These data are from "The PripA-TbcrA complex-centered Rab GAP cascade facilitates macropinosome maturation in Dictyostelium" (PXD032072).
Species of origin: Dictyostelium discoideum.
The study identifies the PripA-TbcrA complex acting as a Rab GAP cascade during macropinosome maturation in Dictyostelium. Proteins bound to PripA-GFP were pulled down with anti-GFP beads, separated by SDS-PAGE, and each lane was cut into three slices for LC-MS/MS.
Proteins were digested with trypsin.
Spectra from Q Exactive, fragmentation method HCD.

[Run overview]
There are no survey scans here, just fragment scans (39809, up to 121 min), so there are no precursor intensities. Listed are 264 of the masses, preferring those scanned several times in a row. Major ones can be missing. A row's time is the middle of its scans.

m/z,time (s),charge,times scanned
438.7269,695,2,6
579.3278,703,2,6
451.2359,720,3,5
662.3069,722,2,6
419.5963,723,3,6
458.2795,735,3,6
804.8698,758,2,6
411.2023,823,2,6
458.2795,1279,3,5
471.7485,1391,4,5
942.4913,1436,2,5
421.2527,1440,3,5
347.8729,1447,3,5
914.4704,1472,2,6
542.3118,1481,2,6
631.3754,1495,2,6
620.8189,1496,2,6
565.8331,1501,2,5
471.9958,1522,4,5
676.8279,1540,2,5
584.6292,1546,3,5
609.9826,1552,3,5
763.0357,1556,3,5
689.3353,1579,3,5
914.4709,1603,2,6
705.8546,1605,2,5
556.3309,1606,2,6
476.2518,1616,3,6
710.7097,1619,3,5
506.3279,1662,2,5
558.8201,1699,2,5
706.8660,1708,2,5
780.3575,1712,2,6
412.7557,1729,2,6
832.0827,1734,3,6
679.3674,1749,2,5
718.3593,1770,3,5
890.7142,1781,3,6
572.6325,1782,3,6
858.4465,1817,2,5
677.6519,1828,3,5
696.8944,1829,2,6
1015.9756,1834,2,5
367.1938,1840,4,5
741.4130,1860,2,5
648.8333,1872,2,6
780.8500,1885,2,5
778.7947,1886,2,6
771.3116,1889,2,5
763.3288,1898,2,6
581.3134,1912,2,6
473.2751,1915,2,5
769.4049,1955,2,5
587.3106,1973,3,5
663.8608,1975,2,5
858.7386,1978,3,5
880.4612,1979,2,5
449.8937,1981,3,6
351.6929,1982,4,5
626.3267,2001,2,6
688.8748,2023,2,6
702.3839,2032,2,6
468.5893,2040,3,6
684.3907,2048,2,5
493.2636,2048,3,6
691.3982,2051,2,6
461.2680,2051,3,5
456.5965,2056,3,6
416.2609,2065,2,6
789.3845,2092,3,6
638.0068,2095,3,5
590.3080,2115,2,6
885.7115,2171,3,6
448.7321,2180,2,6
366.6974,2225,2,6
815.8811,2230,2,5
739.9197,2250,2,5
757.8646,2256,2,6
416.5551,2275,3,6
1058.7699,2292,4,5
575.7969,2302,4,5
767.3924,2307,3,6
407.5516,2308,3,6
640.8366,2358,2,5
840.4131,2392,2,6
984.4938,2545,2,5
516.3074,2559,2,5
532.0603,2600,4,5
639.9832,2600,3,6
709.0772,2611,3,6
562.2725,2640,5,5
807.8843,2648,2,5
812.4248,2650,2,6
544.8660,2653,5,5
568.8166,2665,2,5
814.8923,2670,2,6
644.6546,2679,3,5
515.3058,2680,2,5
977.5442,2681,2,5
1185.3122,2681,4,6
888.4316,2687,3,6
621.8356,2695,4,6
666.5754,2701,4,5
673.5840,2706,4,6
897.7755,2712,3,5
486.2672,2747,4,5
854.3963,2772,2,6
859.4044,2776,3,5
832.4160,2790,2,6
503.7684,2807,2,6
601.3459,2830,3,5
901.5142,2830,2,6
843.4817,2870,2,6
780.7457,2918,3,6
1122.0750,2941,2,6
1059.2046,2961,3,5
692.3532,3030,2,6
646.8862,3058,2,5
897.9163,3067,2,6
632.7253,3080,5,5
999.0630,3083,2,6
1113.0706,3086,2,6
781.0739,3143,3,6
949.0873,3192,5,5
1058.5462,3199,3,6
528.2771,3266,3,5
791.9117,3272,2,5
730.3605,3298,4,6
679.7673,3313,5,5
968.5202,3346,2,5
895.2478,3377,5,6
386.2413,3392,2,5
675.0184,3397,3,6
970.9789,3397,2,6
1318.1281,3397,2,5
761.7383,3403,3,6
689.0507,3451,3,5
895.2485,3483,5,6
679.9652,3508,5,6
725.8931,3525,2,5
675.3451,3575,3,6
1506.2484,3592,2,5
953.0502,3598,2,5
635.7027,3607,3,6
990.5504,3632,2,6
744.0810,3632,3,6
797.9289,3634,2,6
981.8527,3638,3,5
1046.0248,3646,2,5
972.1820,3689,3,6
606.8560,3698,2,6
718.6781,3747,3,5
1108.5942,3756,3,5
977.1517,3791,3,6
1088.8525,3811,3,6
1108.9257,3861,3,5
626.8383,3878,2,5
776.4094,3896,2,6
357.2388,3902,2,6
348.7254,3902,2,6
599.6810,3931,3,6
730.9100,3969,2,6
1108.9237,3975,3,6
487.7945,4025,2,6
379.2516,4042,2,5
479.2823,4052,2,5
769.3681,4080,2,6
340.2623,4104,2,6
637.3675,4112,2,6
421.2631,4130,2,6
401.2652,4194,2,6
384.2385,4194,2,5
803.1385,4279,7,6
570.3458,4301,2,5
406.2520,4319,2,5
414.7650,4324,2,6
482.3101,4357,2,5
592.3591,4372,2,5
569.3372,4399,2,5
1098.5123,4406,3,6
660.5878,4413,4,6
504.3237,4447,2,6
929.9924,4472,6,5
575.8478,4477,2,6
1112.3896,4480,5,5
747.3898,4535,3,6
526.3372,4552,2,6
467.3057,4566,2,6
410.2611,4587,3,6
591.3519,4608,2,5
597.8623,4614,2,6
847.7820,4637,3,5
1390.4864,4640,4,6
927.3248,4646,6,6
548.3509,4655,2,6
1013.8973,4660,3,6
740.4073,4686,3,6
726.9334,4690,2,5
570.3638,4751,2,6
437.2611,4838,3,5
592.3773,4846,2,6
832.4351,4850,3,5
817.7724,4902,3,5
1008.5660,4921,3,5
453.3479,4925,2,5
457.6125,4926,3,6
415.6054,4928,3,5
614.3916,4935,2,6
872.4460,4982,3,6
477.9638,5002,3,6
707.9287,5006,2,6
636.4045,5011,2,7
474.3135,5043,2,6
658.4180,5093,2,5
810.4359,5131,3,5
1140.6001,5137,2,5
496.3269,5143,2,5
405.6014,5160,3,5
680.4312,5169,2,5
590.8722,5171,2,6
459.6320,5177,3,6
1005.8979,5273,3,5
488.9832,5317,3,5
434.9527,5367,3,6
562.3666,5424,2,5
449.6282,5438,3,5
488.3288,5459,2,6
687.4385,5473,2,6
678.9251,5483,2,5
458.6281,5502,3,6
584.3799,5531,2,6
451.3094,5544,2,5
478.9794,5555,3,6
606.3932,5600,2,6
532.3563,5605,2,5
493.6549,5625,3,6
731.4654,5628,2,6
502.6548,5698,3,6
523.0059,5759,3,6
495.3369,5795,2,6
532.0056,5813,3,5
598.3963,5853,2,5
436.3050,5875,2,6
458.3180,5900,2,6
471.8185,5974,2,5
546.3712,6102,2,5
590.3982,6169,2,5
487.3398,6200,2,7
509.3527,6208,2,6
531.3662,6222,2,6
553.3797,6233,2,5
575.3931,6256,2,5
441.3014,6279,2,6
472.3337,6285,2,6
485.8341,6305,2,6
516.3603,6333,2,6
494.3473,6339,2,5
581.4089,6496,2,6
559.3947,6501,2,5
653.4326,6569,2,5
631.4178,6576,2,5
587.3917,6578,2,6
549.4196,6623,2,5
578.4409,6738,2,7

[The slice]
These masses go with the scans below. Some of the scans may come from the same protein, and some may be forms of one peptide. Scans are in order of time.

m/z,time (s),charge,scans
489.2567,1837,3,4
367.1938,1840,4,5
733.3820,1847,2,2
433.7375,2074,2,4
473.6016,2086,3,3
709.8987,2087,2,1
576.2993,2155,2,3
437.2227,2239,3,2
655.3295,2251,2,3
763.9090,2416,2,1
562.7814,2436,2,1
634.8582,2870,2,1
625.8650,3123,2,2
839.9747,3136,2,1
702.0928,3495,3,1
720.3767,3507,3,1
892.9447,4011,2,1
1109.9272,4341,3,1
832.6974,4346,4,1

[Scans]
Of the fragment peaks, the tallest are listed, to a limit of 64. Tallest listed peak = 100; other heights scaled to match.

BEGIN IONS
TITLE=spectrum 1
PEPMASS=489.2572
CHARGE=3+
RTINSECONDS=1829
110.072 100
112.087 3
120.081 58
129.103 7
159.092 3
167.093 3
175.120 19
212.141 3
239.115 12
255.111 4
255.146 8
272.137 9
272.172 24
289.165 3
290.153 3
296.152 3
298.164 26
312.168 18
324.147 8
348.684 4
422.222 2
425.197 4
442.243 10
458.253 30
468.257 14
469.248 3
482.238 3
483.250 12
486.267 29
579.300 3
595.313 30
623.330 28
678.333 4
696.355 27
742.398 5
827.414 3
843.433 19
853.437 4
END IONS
Peak identities:
175.120 y1
272.172 y2
458.253 y3
595.313 y4
696.355 y5
348.684 y5^2+
843.433 y6
422.222 y6^2+
272.137 b2
486.267 b4
623.330 b5
312.168 b5^2+
255.146 y2-NH3
482.238 y7-NH3^2+
255.111 b2-NH3
468.257 b4-H2O
469.248 b4-NH3
853.437 b7-H2O
483.250 parent-H2O^3+
239.115 int TH
296.152 int HW-CO
324.147 int HW
425.197 int THW
110.072 H immonium
112.087 R-NH3 immonium
120.081 F immonium
159.092 W immonium
Candidate sequences:
* RDLTHFTHWPR - firm
Protein: Large ribosomal subunit protein eL8 (rpl7a, Q54ZD1)

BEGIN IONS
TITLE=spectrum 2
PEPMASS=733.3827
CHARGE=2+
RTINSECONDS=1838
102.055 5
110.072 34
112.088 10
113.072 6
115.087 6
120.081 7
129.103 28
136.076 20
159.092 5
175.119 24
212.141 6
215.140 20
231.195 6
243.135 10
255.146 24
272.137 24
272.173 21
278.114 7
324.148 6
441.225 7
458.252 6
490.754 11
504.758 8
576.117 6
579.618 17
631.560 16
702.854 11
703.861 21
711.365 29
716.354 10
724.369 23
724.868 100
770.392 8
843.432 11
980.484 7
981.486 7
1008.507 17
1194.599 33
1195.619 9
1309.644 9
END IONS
The same neutral mass as scan 1, in a different charge state and at about the same time. Recurring here: that scan's b2, y1, y2, y3 and y6.
Peak identities:
175.119 y1
272.173 y2
458.252 y3
843.432 y6
980.484 y7
490.754 y7^2+
1309.644 y10
272.137 b2
770.392 b6
1008.507 b8
504.758 b8^2+
1194.599 b9
255.146 y2-NH3
441.225 y3-NH3
724.369 parent-H2O^2+
724.868 parent-NH3^2+
215.140 int LT
324.148 int HW
110.072 H immonium
112.088 R-NH3 immonium
120.081 F immonium
159.092 W immonium
981.486 y7 13C
Candidate sequences:
* RDLTHFTHWPR - firm
Protein: Large ribosomal subunit protein eL8 (rpl7a, Q54ZD1)

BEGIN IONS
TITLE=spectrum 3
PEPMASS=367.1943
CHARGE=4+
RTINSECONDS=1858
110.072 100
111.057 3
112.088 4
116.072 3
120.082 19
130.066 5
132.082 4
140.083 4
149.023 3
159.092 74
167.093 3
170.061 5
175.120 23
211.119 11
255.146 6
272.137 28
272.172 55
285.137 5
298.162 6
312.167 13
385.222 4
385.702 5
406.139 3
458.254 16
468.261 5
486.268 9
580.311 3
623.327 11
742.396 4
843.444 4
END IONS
The same neutral mass as scan 1, at another charge and at about the same time. The peaks in common include scan 1's b2, b4, b5, b5^2+, y1, y2 and y3.
Peak identities:
175.120 y1
272.172 y2
458.254 y3
298.162 y4^2+
272.137 b2
385.222 b3
486.268 b4
623.327 b5
312.167 b5^2+
385.702 b6^2+
255.146 y2-NH3
468.261 b4-H2O
285.137 int HF
110.072 H immonium
112.088 R-NH3 immonium
120.082 F immonium
159.092 W immonium
Candidate sequences:
* RDLTHFTHWPR - firm
Protein: Large ribosomal subunit protein eL8 (rpl7a, Q54ZD1)

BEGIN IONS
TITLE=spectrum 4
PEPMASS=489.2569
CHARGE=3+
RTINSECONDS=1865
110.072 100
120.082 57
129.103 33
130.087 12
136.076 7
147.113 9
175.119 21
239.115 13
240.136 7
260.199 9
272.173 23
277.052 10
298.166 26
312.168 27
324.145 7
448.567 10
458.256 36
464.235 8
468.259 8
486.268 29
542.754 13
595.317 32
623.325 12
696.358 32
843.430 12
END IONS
The same neutral mass as scan 3, at another charge and at about the same time. Recurring here: that scan's b4, b5, b5^2+, y1, y2 and y3.
Peak identities:
175.119 y1
272.173 y2
458.256 y3
595.317 y4
696.358 y5
843.430 y6
486.268 b4
623.325 b5
312.168 b5^2+
468.259 b4-H2O
239.115 int TH
324.145 int HW
110.072 H immonium
120.082 F immonium
Candidate sequences:
* RDLTHFTHWPR - firm
Protein: Large ribosomal subunit protein eL8 (rpl7a, Q54ZD1)

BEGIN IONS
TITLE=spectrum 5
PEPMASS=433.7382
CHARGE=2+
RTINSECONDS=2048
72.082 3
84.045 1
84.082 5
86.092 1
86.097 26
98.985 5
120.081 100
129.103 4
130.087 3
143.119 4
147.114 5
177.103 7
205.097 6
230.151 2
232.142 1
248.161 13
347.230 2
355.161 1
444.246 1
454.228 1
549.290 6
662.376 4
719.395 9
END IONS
Peak identities:
147.114 y1
248.161 y2
347.230 y3
549.290 y5
662.376 y6
719.395 y7
205.097 b2
129.103 y1-H2O
130.087 y1-NH3
230.151 y2-H2O
177.103 a2
72.082 V immonium
84.082 K-NH3 immonium
86.097 L/I immonium
120.081 F immonium
Candidate sequences:
* FGIDSVTK - firm
Protein: Large ribosomal subunit protein eL8 (rpl7a, Q54ZD1)

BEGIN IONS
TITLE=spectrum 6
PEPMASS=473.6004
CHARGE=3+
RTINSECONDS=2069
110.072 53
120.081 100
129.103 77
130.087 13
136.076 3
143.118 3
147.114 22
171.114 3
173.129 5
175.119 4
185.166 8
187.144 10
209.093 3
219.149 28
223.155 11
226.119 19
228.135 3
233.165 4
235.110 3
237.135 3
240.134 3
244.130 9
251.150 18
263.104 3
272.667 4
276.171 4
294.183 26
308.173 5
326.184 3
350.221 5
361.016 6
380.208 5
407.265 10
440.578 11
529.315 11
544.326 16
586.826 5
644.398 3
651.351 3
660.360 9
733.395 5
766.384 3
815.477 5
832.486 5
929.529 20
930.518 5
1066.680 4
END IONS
Peak identities:
147.114 y1
294.183 y2
407.265 y3
544.326 y4
272.667 y4^2+
815.477 y7
929.529 y8
529.315 y9^2+
586.826 y10^2+
660.360 y11^2+
440.578 y11^3+
129.103 y1-H2O
130.087 y1-NH3
276.171 y2-H2O
651.351 y11-H2O^2+
219.149 a2
143.118 int AV-CO
171.114 int AV
223.155 int HL-CO
235.110 int FD-CO
237.135 int VH
244.130 int DK
251.150 int HL
263.104 int FD
308.173 int AVH
350.221 int VHL
110.072 H immonium
120.081 F immonium
Candidate sequences:
* VFDKNTAVHLFK - firm
Protein: Large ribosomal subunit protein eL8 (rpl7a, Q54ZD1)

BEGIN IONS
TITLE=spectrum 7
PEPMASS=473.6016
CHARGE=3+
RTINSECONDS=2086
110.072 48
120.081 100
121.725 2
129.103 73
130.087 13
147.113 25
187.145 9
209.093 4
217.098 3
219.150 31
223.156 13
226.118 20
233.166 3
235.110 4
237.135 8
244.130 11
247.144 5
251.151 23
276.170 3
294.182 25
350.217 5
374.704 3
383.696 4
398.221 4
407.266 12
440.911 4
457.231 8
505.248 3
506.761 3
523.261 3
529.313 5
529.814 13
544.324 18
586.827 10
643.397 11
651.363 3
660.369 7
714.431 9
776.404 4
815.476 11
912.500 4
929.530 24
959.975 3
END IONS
The same precursor as scan 6 and at about the same time. Recurring here: that scan's y2, y3, y4, y7, y8, y9^2+, y10^2+ and y11^2+.
Peak identities:
147.113 y1
294.182 y2
407.266 y3
544.324 y4
643.397 y5
714.431 y6
815.476 y7
929.530 y8
529.313 y9^2+
586.827 y10^2+
660.369 y11^2+
247.144 b2
776.404 b7
506.761 b9^2+
129.103 y1-H2O
130.087 y1-NH3
276.170 y2-H2O
912.500 y8-NH3
651.363 y11-H2O^2+
219.150 a2
223.156 int HL-CO
237.135 int VH
244.130 int DK
251.151 int HL
350.217 int VHL
398.221 int HLF
110.072 H immonium
120.081 F immonium
Candidate sequences:
* VFDKNTAVHLFK - firm
Protein: Large ribosomal subunit protein eL8 (rpl7a, Q54ZD1)

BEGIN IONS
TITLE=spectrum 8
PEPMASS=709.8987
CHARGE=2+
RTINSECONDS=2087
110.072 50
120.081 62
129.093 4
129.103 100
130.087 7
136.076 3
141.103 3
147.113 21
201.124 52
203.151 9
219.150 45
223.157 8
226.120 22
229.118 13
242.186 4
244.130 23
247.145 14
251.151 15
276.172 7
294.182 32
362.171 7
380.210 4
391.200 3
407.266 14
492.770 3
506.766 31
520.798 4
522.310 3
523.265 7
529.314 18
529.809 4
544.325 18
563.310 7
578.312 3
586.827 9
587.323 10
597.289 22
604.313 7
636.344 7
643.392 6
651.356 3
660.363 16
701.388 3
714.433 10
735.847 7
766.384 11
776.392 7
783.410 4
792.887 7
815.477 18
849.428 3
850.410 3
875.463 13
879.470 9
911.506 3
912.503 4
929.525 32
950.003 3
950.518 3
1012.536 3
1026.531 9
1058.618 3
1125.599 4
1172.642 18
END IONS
The same neutral mass as scan 7, at another charge and at about the same time. Recurring here: that scan's y4, y5, y6, y7, y8, y9^2+, y10^2+ and y11^2+.
Peak identities:
147.113 y1
294.182 y2
407.266 y3
544.325 y4
643.392 y5
714.433 y6
815.477 y7
929.525 y8
529.314 y9^2+
1172.642 y10
586.827 y10^2+
660.363 y11^2+
247.145 b2
362.171 b3
604.313 b5
776.392 b7
875.463 b8
1012.536 b9
506.766 b9^2+
1125.599 b10
563.310 b10^2+
129.103 y1-H2O
130.087 y1-NH3
276.172 y2-H2O
911.506 y8-H2O
912.503 y8-NH3
520.798 y9-NH3^2+
578.312 y10-NH3^2+
651.356 y11-H2O^2+
219.150 a2
701.388 parent-NH3^2+
223.157 int HL-CO
244.130 int DK
251.151 int HL
391.200 int FDK
110.072 H immonium
120.081 F immonium
587.323 y10^2+ 13C
Candidate sequences:
* VFDKNTAVHLFK - firm
Protein: Large ribosomal subunit protein eL8 (rpl7a, Q54ZD1)

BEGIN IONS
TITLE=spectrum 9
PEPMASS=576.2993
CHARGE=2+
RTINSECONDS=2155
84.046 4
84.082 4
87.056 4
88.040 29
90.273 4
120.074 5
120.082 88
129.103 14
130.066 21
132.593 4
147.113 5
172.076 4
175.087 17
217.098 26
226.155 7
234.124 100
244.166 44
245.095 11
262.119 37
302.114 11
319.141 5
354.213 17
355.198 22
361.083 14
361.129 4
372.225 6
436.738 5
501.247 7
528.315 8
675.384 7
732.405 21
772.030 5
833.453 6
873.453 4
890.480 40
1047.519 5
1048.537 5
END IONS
Peak identities:
147.113 y1
244.166 y2
372.225 y3
528.315 y5
675.384 y6
732.405 y7
833.453 y8
890.480 y9
262.119 b2
319.141 b3
129.103 y1-H2O
226.155 y2-H2O
354.213 y3-H2O
355.198 y3-NH3
873.453 y9-NH3
436.738 y9-H2O^2+
245.095 b2-NH3
302.114 b3-NH3
87.056 a1
234.124 a2
84.046 Q-NH3 immonium
84.082 K-NH3 immonium
120.082 F immonium
Candidate sequences:
* NFGTGFGVQPK - firm
Protein: Large ribosomal subunit protein eL8 (rpl7a, Q54ZD1)

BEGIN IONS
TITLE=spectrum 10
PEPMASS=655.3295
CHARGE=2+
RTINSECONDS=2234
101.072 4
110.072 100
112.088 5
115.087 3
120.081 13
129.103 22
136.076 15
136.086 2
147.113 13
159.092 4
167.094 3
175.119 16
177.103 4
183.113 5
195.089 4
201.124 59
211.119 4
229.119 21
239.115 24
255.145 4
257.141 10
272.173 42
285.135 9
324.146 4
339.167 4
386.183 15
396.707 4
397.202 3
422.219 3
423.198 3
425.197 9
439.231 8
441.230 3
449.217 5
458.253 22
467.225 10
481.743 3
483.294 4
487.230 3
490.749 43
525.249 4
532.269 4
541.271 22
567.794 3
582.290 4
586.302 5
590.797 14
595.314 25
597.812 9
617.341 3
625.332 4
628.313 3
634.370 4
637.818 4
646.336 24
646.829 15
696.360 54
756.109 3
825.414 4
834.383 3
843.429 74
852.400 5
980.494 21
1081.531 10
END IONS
Against scan 3, the neutral mass is about 156.10 Da lighter. The peaks in common include that scan's y1, y2 and y3. Moved by the same mass: that scan's b3 to 229.119 (b2 here), b5 to 467.225 (b4 here).
Peak identities:
175.119 y1
272.173 y2
458.253 y3
595.314 y4
696.360 y5
843.429 y6
422.219 y6^2+
980.494 y7
490.749 y7^2+
1081.531 y8
541.271 y8^2+
597.812 y9^2+
229.119 b2
467.225 b4
852.400 b7
255.145 y2-NH3
441.230 y3-NH3
825.414 y6-H2O
481.743 y7-H2O^2+
532.269 y8-H2O^2+
449.217 b4-H2O
834.383 b7-H2O
201.124 a2
439.231 a4
211.119 int TH-CO
239.115 int TH
257.141 int HF-CO
285.135 int HF
324.146 int HW
386.183 int THF
425.197 int THW
487.230 int THFT
110.072 H immonium
112.088 R-NH3 immonium
120.081 F immonium
159.092 W immonium
Candidate sequences:
* DLTHFTHWPR - firm
Protein: Large ribosomal subunit protein eL8 (rpl7a, Q54ZD1)

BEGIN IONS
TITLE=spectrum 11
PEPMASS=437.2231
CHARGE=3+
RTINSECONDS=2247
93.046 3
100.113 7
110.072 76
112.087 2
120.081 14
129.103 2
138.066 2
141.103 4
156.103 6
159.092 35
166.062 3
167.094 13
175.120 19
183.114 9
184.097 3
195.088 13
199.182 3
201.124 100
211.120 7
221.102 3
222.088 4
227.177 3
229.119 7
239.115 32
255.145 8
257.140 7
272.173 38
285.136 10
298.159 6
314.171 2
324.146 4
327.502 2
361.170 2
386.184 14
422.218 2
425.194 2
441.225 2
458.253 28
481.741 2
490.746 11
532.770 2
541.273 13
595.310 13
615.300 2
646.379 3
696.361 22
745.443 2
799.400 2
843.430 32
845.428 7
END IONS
Same neutral mass as scan 10, at another charge and at about the same time. Shared peaks include that scan's y2, y3, y4, y5, y6, y6^2+, y7^2+ and y8^2+.
Peak identities:
175.120 y1
272.173 y2
458.253 y3
595.310 y4
298.159 y4^2+
696.361 y5
843.430 y6
422.218 y6^2+
490.746 y7^2+
327.502 y7^3+
541.273 y8^2+
229.119 b2
255.145 y2-NH3
441.225 y3-NH3
481.741 y7-H2O^2+
201.124 a2
211.120 int TH-CO
221.102 int TH-H2O
239.115 int TH
257.140 int HF-CO
285.136 int HF
324.146 int HW
386.184 int THF
425.194 int THW
110.072 H immonium
112.087 R-NH3 immonium
120.081 F immonium
159.092 W immonium
Candidate sequences:
* DLTHFTHWPR - firm
Protein: Large ribosomal subunit protein eL8 (rpl7a, Q54ZD1)

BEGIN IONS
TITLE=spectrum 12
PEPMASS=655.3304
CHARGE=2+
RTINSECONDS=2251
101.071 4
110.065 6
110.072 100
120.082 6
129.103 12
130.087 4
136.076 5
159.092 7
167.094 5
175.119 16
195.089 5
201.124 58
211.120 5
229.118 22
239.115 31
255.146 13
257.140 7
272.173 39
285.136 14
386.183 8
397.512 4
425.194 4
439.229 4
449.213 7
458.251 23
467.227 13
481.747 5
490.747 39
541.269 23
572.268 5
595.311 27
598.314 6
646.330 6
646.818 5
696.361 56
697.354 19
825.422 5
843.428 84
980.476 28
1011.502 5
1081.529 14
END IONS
The same neutral mass as scan 11, in a different charge state and at about the same time. Shared peaks include scan 11's y1, y2, y3, y4, y5, y6, y7^2+ and y8^2+.
Peak identities:
175.119 y1
272.173 y2
458.251 y3
595.311 y4
696.361 y5
843.428 y6
490.747 y7^2+
1081.529 y8
541.269 y8^2+
229.118 b2
467.227 b4
255.146 y2-NH3
825.422 y6-H2O
481.747 y7-H2O^2+
449.213 b4-H2O
201.124 a2
439.229 a4
646.818 parent-NH3^2+
211.120 int TH-CO
239.115 int TH
257.140 int HF-CO
285.136 int HF
386.183 int THF
425.194 int THW
110.072 H immonium
120.082 F immonium
159.092 W immonium
Candidate sequences:
* DLTHFTHWPR - firm
Protein: Large ribosomal subunit protein eL8 (rpl7a, Q54ZD1)

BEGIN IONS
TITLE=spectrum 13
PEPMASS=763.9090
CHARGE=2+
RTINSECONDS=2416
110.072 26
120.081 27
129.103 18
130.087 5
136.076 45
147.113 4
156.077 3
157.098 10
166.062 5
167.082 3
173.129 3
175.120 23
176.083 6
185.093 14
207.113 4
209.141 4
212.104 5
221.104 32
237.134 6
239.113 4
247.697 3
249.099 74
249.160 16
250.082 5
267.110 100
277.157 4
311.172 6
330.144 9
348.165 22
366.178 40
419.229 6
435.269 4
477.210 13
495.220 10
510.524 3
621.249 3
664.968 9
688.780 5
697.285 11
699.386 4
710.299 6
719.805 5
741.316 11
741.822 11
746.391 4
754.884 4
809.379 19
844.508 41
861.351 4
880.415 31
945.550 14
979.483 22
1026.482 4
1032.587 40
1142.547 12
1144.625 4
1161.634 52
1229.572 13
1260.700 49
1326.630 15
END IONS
Peak identities:
175.120 y1
435.269 y3
844.508 y7
945.550 y8
1032.587 y9
1161.634 y10
1260.700 y11
699.386 y12^2+
267.110 b2
366.178 b3
495.220 b4
249.099 b2-H2O
348.165 b3-H2O
477.210 b4-H2O
239.113 a2
209.141 int HV-CO
212.104 int PN
237.134 int HV
311.172 int PNV
110.072 H immonium
120.081 F immonium
Candidate sequences:
* EHVESTPNVVLFR - firm
Protein: Protein disulfide-isomerase 2 (pdi2, Q54EN4)

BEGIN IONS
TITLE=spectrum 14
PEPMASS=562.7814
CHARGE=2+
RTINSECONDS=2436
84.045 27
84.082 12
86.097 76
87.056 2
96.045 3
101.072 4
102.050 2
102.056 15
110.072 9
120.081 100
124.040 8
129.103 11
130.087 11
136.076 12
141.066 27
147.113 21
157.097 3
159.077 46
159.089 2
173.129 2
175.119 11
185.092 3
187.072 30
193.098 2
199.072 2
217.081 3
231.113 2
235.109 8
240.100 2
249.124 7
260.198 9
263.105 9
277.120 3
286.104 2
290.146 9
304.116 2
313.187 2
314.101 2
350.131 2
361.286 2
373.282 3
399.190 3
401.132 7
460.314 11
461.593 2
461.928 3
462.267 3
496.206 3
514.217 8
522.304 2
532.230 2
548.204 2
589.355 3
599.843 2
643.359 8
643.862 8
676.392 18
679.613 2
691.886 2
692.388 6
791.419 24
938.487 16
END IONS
Peak identities:
147.113 y1
260.198 y2
373.282 y3
460.314 y4
589.355 y5
676.392 y6
791.419 y7
938.487 y8
187.072 b2
129.103 y1-H2O
130.087 y1-NH3
159.077 a2
199.072 int SE-H2O
217.081 int SE
235.109 int FD-CO
249.124 int EF-CO
263.105 int FD
277.120 int EF
286.104 int SES-H2O
304.116 int SES
84.045 E-H2O immonium
84.082 K-NH3 immonium
86.097 L/I immonium
102.056 E immonium
120.081 F immonium
Candidate sequences:
* GEFDSESLIK - firm
Protein: Protein disulfide-isomerase 2 (pdi2, Q54EN4)

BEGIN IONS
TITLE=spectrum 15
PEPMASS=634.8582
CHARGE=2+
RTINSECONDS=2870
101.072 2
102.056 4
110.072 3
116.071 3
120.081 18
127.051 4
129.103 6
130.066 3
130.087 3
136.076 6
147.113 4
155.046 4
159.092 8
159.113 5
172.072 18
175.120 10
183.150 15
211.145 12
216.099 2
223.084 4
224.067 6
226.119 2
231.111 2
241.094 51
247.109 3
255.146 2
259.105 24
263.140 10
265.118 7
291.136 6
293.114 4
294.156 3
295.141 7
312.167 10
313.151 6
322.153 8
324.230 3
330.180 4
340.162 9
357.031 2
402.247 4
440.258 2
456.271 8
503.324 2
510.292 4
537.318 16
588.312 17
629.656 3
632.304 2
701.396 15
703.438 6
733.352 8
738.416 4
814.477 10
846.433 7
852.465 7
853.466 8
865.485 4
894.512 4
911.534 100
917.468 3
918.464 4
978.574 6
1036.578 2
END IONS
Peak identities:
175.120 y1
402.247 y3
588.312 y5
701.396 y6
814.477 y7
911.534 y8
456.271 y8^2+
172.072 b2
259.105 b3
738.416 b8
894.512 y8-NH3
155.046 b2-NH3
241.094 b3-H2O
340.162 b4-H2O
231.111 a3
183.150 int PL-CO
211.145 int PL
324.230 int PLL
510.292 int PLLGE
102.056 E immonium
Candidate sequences:
* GNSVPLLGEINR - firm
Protein: Protein disulfide-isomerase 2 (pdi2, Q54EN4)

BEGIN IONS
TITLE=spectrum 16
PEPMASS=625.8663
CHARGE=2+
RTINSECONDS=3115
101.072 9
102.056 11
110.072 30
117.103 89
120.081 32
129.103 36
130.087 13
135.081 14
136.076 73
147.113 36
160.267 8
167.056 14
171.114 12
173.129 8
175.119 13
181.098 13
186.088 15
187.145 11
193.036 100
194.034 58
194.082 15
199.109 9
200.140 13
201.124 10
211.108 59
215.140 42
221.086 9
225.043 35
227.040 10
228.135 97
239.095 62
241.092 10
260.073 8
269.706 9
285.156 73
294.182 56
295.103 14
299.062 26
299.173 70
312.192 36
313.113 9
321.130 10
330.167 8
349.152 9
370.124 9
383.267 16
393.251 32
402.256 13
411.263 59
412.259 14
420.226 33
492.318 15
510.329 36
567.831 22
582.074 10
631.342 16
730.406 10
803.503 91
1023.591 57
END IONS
Peak identities:
147.113 y1
294.182 y2
393.251 y3
492.318 y4
803.503 y7
402.256 y7^2+
1023.591 y9
228.135 b2
285.156 b3
129.103 y1-H2O
130.087 y1-NH3
211.108 b2-NH3
200.140 a2
312.192 int PTL
349.152 int QGY
411.263 int PTLV
510.329 int PTLVV
101.072 Q immonium
120.081 F immonium
136.076 Y immonium
Candidate sequences:
* VQGYPTLVVFK - firm
Protein: Protein disulfide-isomerase 2 (pdi2, Q54EN4)

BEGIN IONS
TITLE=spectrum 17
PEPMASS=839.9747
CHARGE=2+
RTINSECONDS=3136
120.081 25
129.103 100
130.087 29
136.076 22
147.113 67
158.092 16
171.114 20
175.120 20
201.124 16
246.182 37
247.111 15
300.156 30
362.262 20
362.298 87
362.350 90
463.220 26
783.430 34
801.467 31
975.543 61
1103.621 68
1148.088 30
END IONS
Peak identities:
147.113 y1
246.182 y2
975.543 y9
1103.621 y10
783.430 y14^2+
171.114 b2
300.156 b3
463.220 b4
129.103 y1-H2O
130.087 y1-NH3
201.124 int SI
136.076 Y immonium
Candidate sequences:
* LGEYLKDVESVSIVK - firm
Protein: Protein disulfide-isomerase 2 (pdi2, Q54EN4)

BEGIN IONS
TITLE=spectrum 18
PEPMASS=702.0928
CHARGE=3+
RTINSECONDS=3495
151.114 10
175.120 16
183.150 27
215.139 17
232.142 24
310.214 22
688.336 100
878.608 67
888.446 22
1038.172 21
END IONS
Peak identities:
175.120 y1
232.142 y2
688.336 y7
888.446 y9
215.139 b2
878.608 b8
310.214 b3-H2O
Candidate sequences:
* ITIKPVLLPIQTVGVQGDGR - good
Protein: GMP synthase [glutamine-hydrolyzing] (guaA, P32073)

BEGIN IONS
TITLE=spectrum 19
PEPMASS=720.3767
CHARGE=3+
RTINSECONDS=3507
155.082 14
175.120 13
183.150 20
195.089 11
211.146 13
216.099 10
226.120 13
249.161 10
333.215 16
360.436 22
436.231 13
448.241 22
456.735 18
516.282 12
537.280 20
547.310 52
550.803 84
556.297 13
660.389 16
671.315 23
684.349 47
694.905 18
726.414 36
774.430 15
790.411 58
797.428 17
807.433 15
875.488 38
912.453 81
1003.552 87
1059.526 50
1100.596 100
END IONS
Peak identities:
333.215 y3
448.241 y4
547.310 y5
660.389 y6
774.430 y7
875.488 y8
1003.552 y10
1100.596 y11
550.803 y11^2+
436.231 b4
537.280 b5
684.349 b6
797.428 b7
912.453 b8
456.735 b8^2+
1059.526 b9
155.082 int PG
195.089 int HG
216.099 int TN
226.120 int PGA
Candidate sequences:
* LQHGTFIDFPGATNIVDSVK - good
Protein: Glutamate dehydrogenase, mitochondrial (gluD, Q54KB7)

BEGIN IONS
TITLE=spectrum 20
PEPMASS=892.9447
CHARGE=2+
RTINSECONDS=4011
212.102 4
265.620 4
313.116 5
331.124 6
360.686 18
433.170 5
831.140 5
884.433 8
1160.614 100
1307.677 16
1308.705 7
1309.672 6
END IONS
Peak identities:
1160.614 y10
1307.677 y11
331.124 b3
313.116 b3-H2O
884.433 parent-NH3^2+
212.102 int PN
Candidate sequences:
* QSDFFPNMTTLLQSR - tentative
Protein: Uncharacterized protein (DDB_G0289787, Q54H60), if the peptide is right

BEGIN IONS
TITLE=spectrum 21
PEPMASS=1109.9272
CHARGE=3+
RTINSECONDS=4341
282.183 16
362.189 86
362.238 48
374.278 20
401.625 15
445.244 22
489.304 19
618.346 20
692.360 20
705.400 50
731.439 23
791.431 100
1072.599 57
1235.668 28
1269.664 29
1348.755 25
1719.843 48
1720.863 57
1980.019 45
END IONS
Peak identities:
374.278 y3
489.304 y4
618.346 y5
1719.843 y15
692.360 b6
791.431 b7
1072.599 b10
1235.668 b11
1348.755 b12
282.183 int PLA
445.244 int PLAY
705.400 int PLAYLF
Candidate sequences:
* KYESIAVPLAYLFIDSTQDNTQVLEDVKK - good
Protein: Protein disulfide-isomerase 2 (pdi2, Q54EN4)

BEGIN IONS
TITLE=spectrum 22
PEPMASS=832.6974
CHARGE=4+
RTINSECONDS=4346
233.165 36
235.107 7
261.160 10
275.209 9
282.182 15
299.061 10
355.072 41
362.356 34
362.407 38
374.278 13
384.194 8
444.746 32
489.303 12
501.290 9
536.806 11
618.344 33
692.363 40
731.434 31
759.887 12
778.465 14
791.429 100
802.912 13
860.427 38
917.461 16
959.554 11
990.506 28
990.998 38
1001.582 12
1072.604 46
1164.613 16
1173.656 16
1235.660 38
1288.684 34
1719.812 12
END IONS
Same neutral mass as scan 21, in a different charge state and at about the same time. Shared peaks include that scan's b6, b7, b10, b11, y3, y4, y5 and y15.
Peak identities:
275.209 y2
374.278 y3
489.303 y4
618.344 y5
731.434 y6
1173.656 y10
1288.684 y11
802.912 y14^2+
1719.812 y15
860.427 y15^2+
990.506 y17^2+
692.363 b6
791.429 b7
444.746 b8^2+
1001.582 b9
501.290 b9^2+
1072.604 b10
536.806 b10^2+
1235.660 b11
233.165 int LF-CO
235.107 int AY
261.160 int LF
282.182 int PLA
Candidate sequences:
* KYESIAVPLAYLFIDSTQDNTQVLEDVKK - firm
Protein: Protein disulfide-isomerase 2 (pdi2, Q54EN4)

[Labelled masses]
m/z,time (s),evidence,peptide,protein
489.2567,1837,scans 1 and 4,RDLTHFTHWPR,rpl7a
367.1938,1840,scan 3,RDLTHFTHWPR,rpl7a
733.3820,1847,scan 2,RDLTHFTHWPR,rpl7a
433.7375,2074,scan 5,FGIDSVTK,rpl7a
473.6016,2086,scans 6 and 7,VFDKNTAVHLFK,rpl7a
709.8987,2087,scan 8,VFDKNTAVHLFK,rpl7a
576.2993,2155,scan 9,NFGTGFGVQPK,rpl7a
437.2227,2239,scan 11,DLTHFTHWPR,rpl7a
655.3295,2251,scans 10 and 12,DLTHFTHWPR,rpl7a
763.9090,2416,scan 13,EHVESTPNVVLFR,pdi2
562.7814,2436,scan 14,GEFDSESLIK,pdi2
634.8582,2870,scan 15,GNSVPLLGEINR,pdi2
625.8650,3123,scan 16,VQGYPTLVVFK,pdi2
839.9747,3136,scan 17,LGEYLKDVESVSIVK,pdi2
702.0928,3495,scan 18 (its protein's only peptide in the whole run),ITIKPVLLPIQTVGVQGDGR,guaA (rests on one peptide)
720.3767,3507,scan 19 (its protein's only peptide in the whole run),LQHGTFIDFPGATNIVDSVK,gluD (rests on one peptide)
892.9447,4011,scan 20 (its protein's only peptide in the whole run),QSDFFPNMTTLLQSR (uncertain),"Uncharacterized protein (Q54H60), if the peptide is right (rests on one peptide)"
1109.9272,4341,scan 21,KYESIAVPLAYLFIDSTQDNTQVLEDVKK,pdi2
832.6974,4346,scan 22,KYESIAVPLAYLFIDSTQDNTQVLEDVKK,pdi2

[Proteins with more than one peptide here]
- Scans 1, 2, 3, 4, 5, 6, 7, 8, 9, 10, 11 and 12: 5 peptides of Large ribosomal subunit protein eL8 (rpl7a, Q54ZD1). These scans cover residues 53-74, 101-112 and 157-164 of its 285 residues.
- Scans 13, 14, 15, 16, 17, 21 and 22: 6 peptides of Protein disulfide-isomerase 2 (pdi2, Q54EN4). These scans cover residues 112-122, 209-221, 232-241, 245-256, 261-289 and 419-433 of its 513 residues.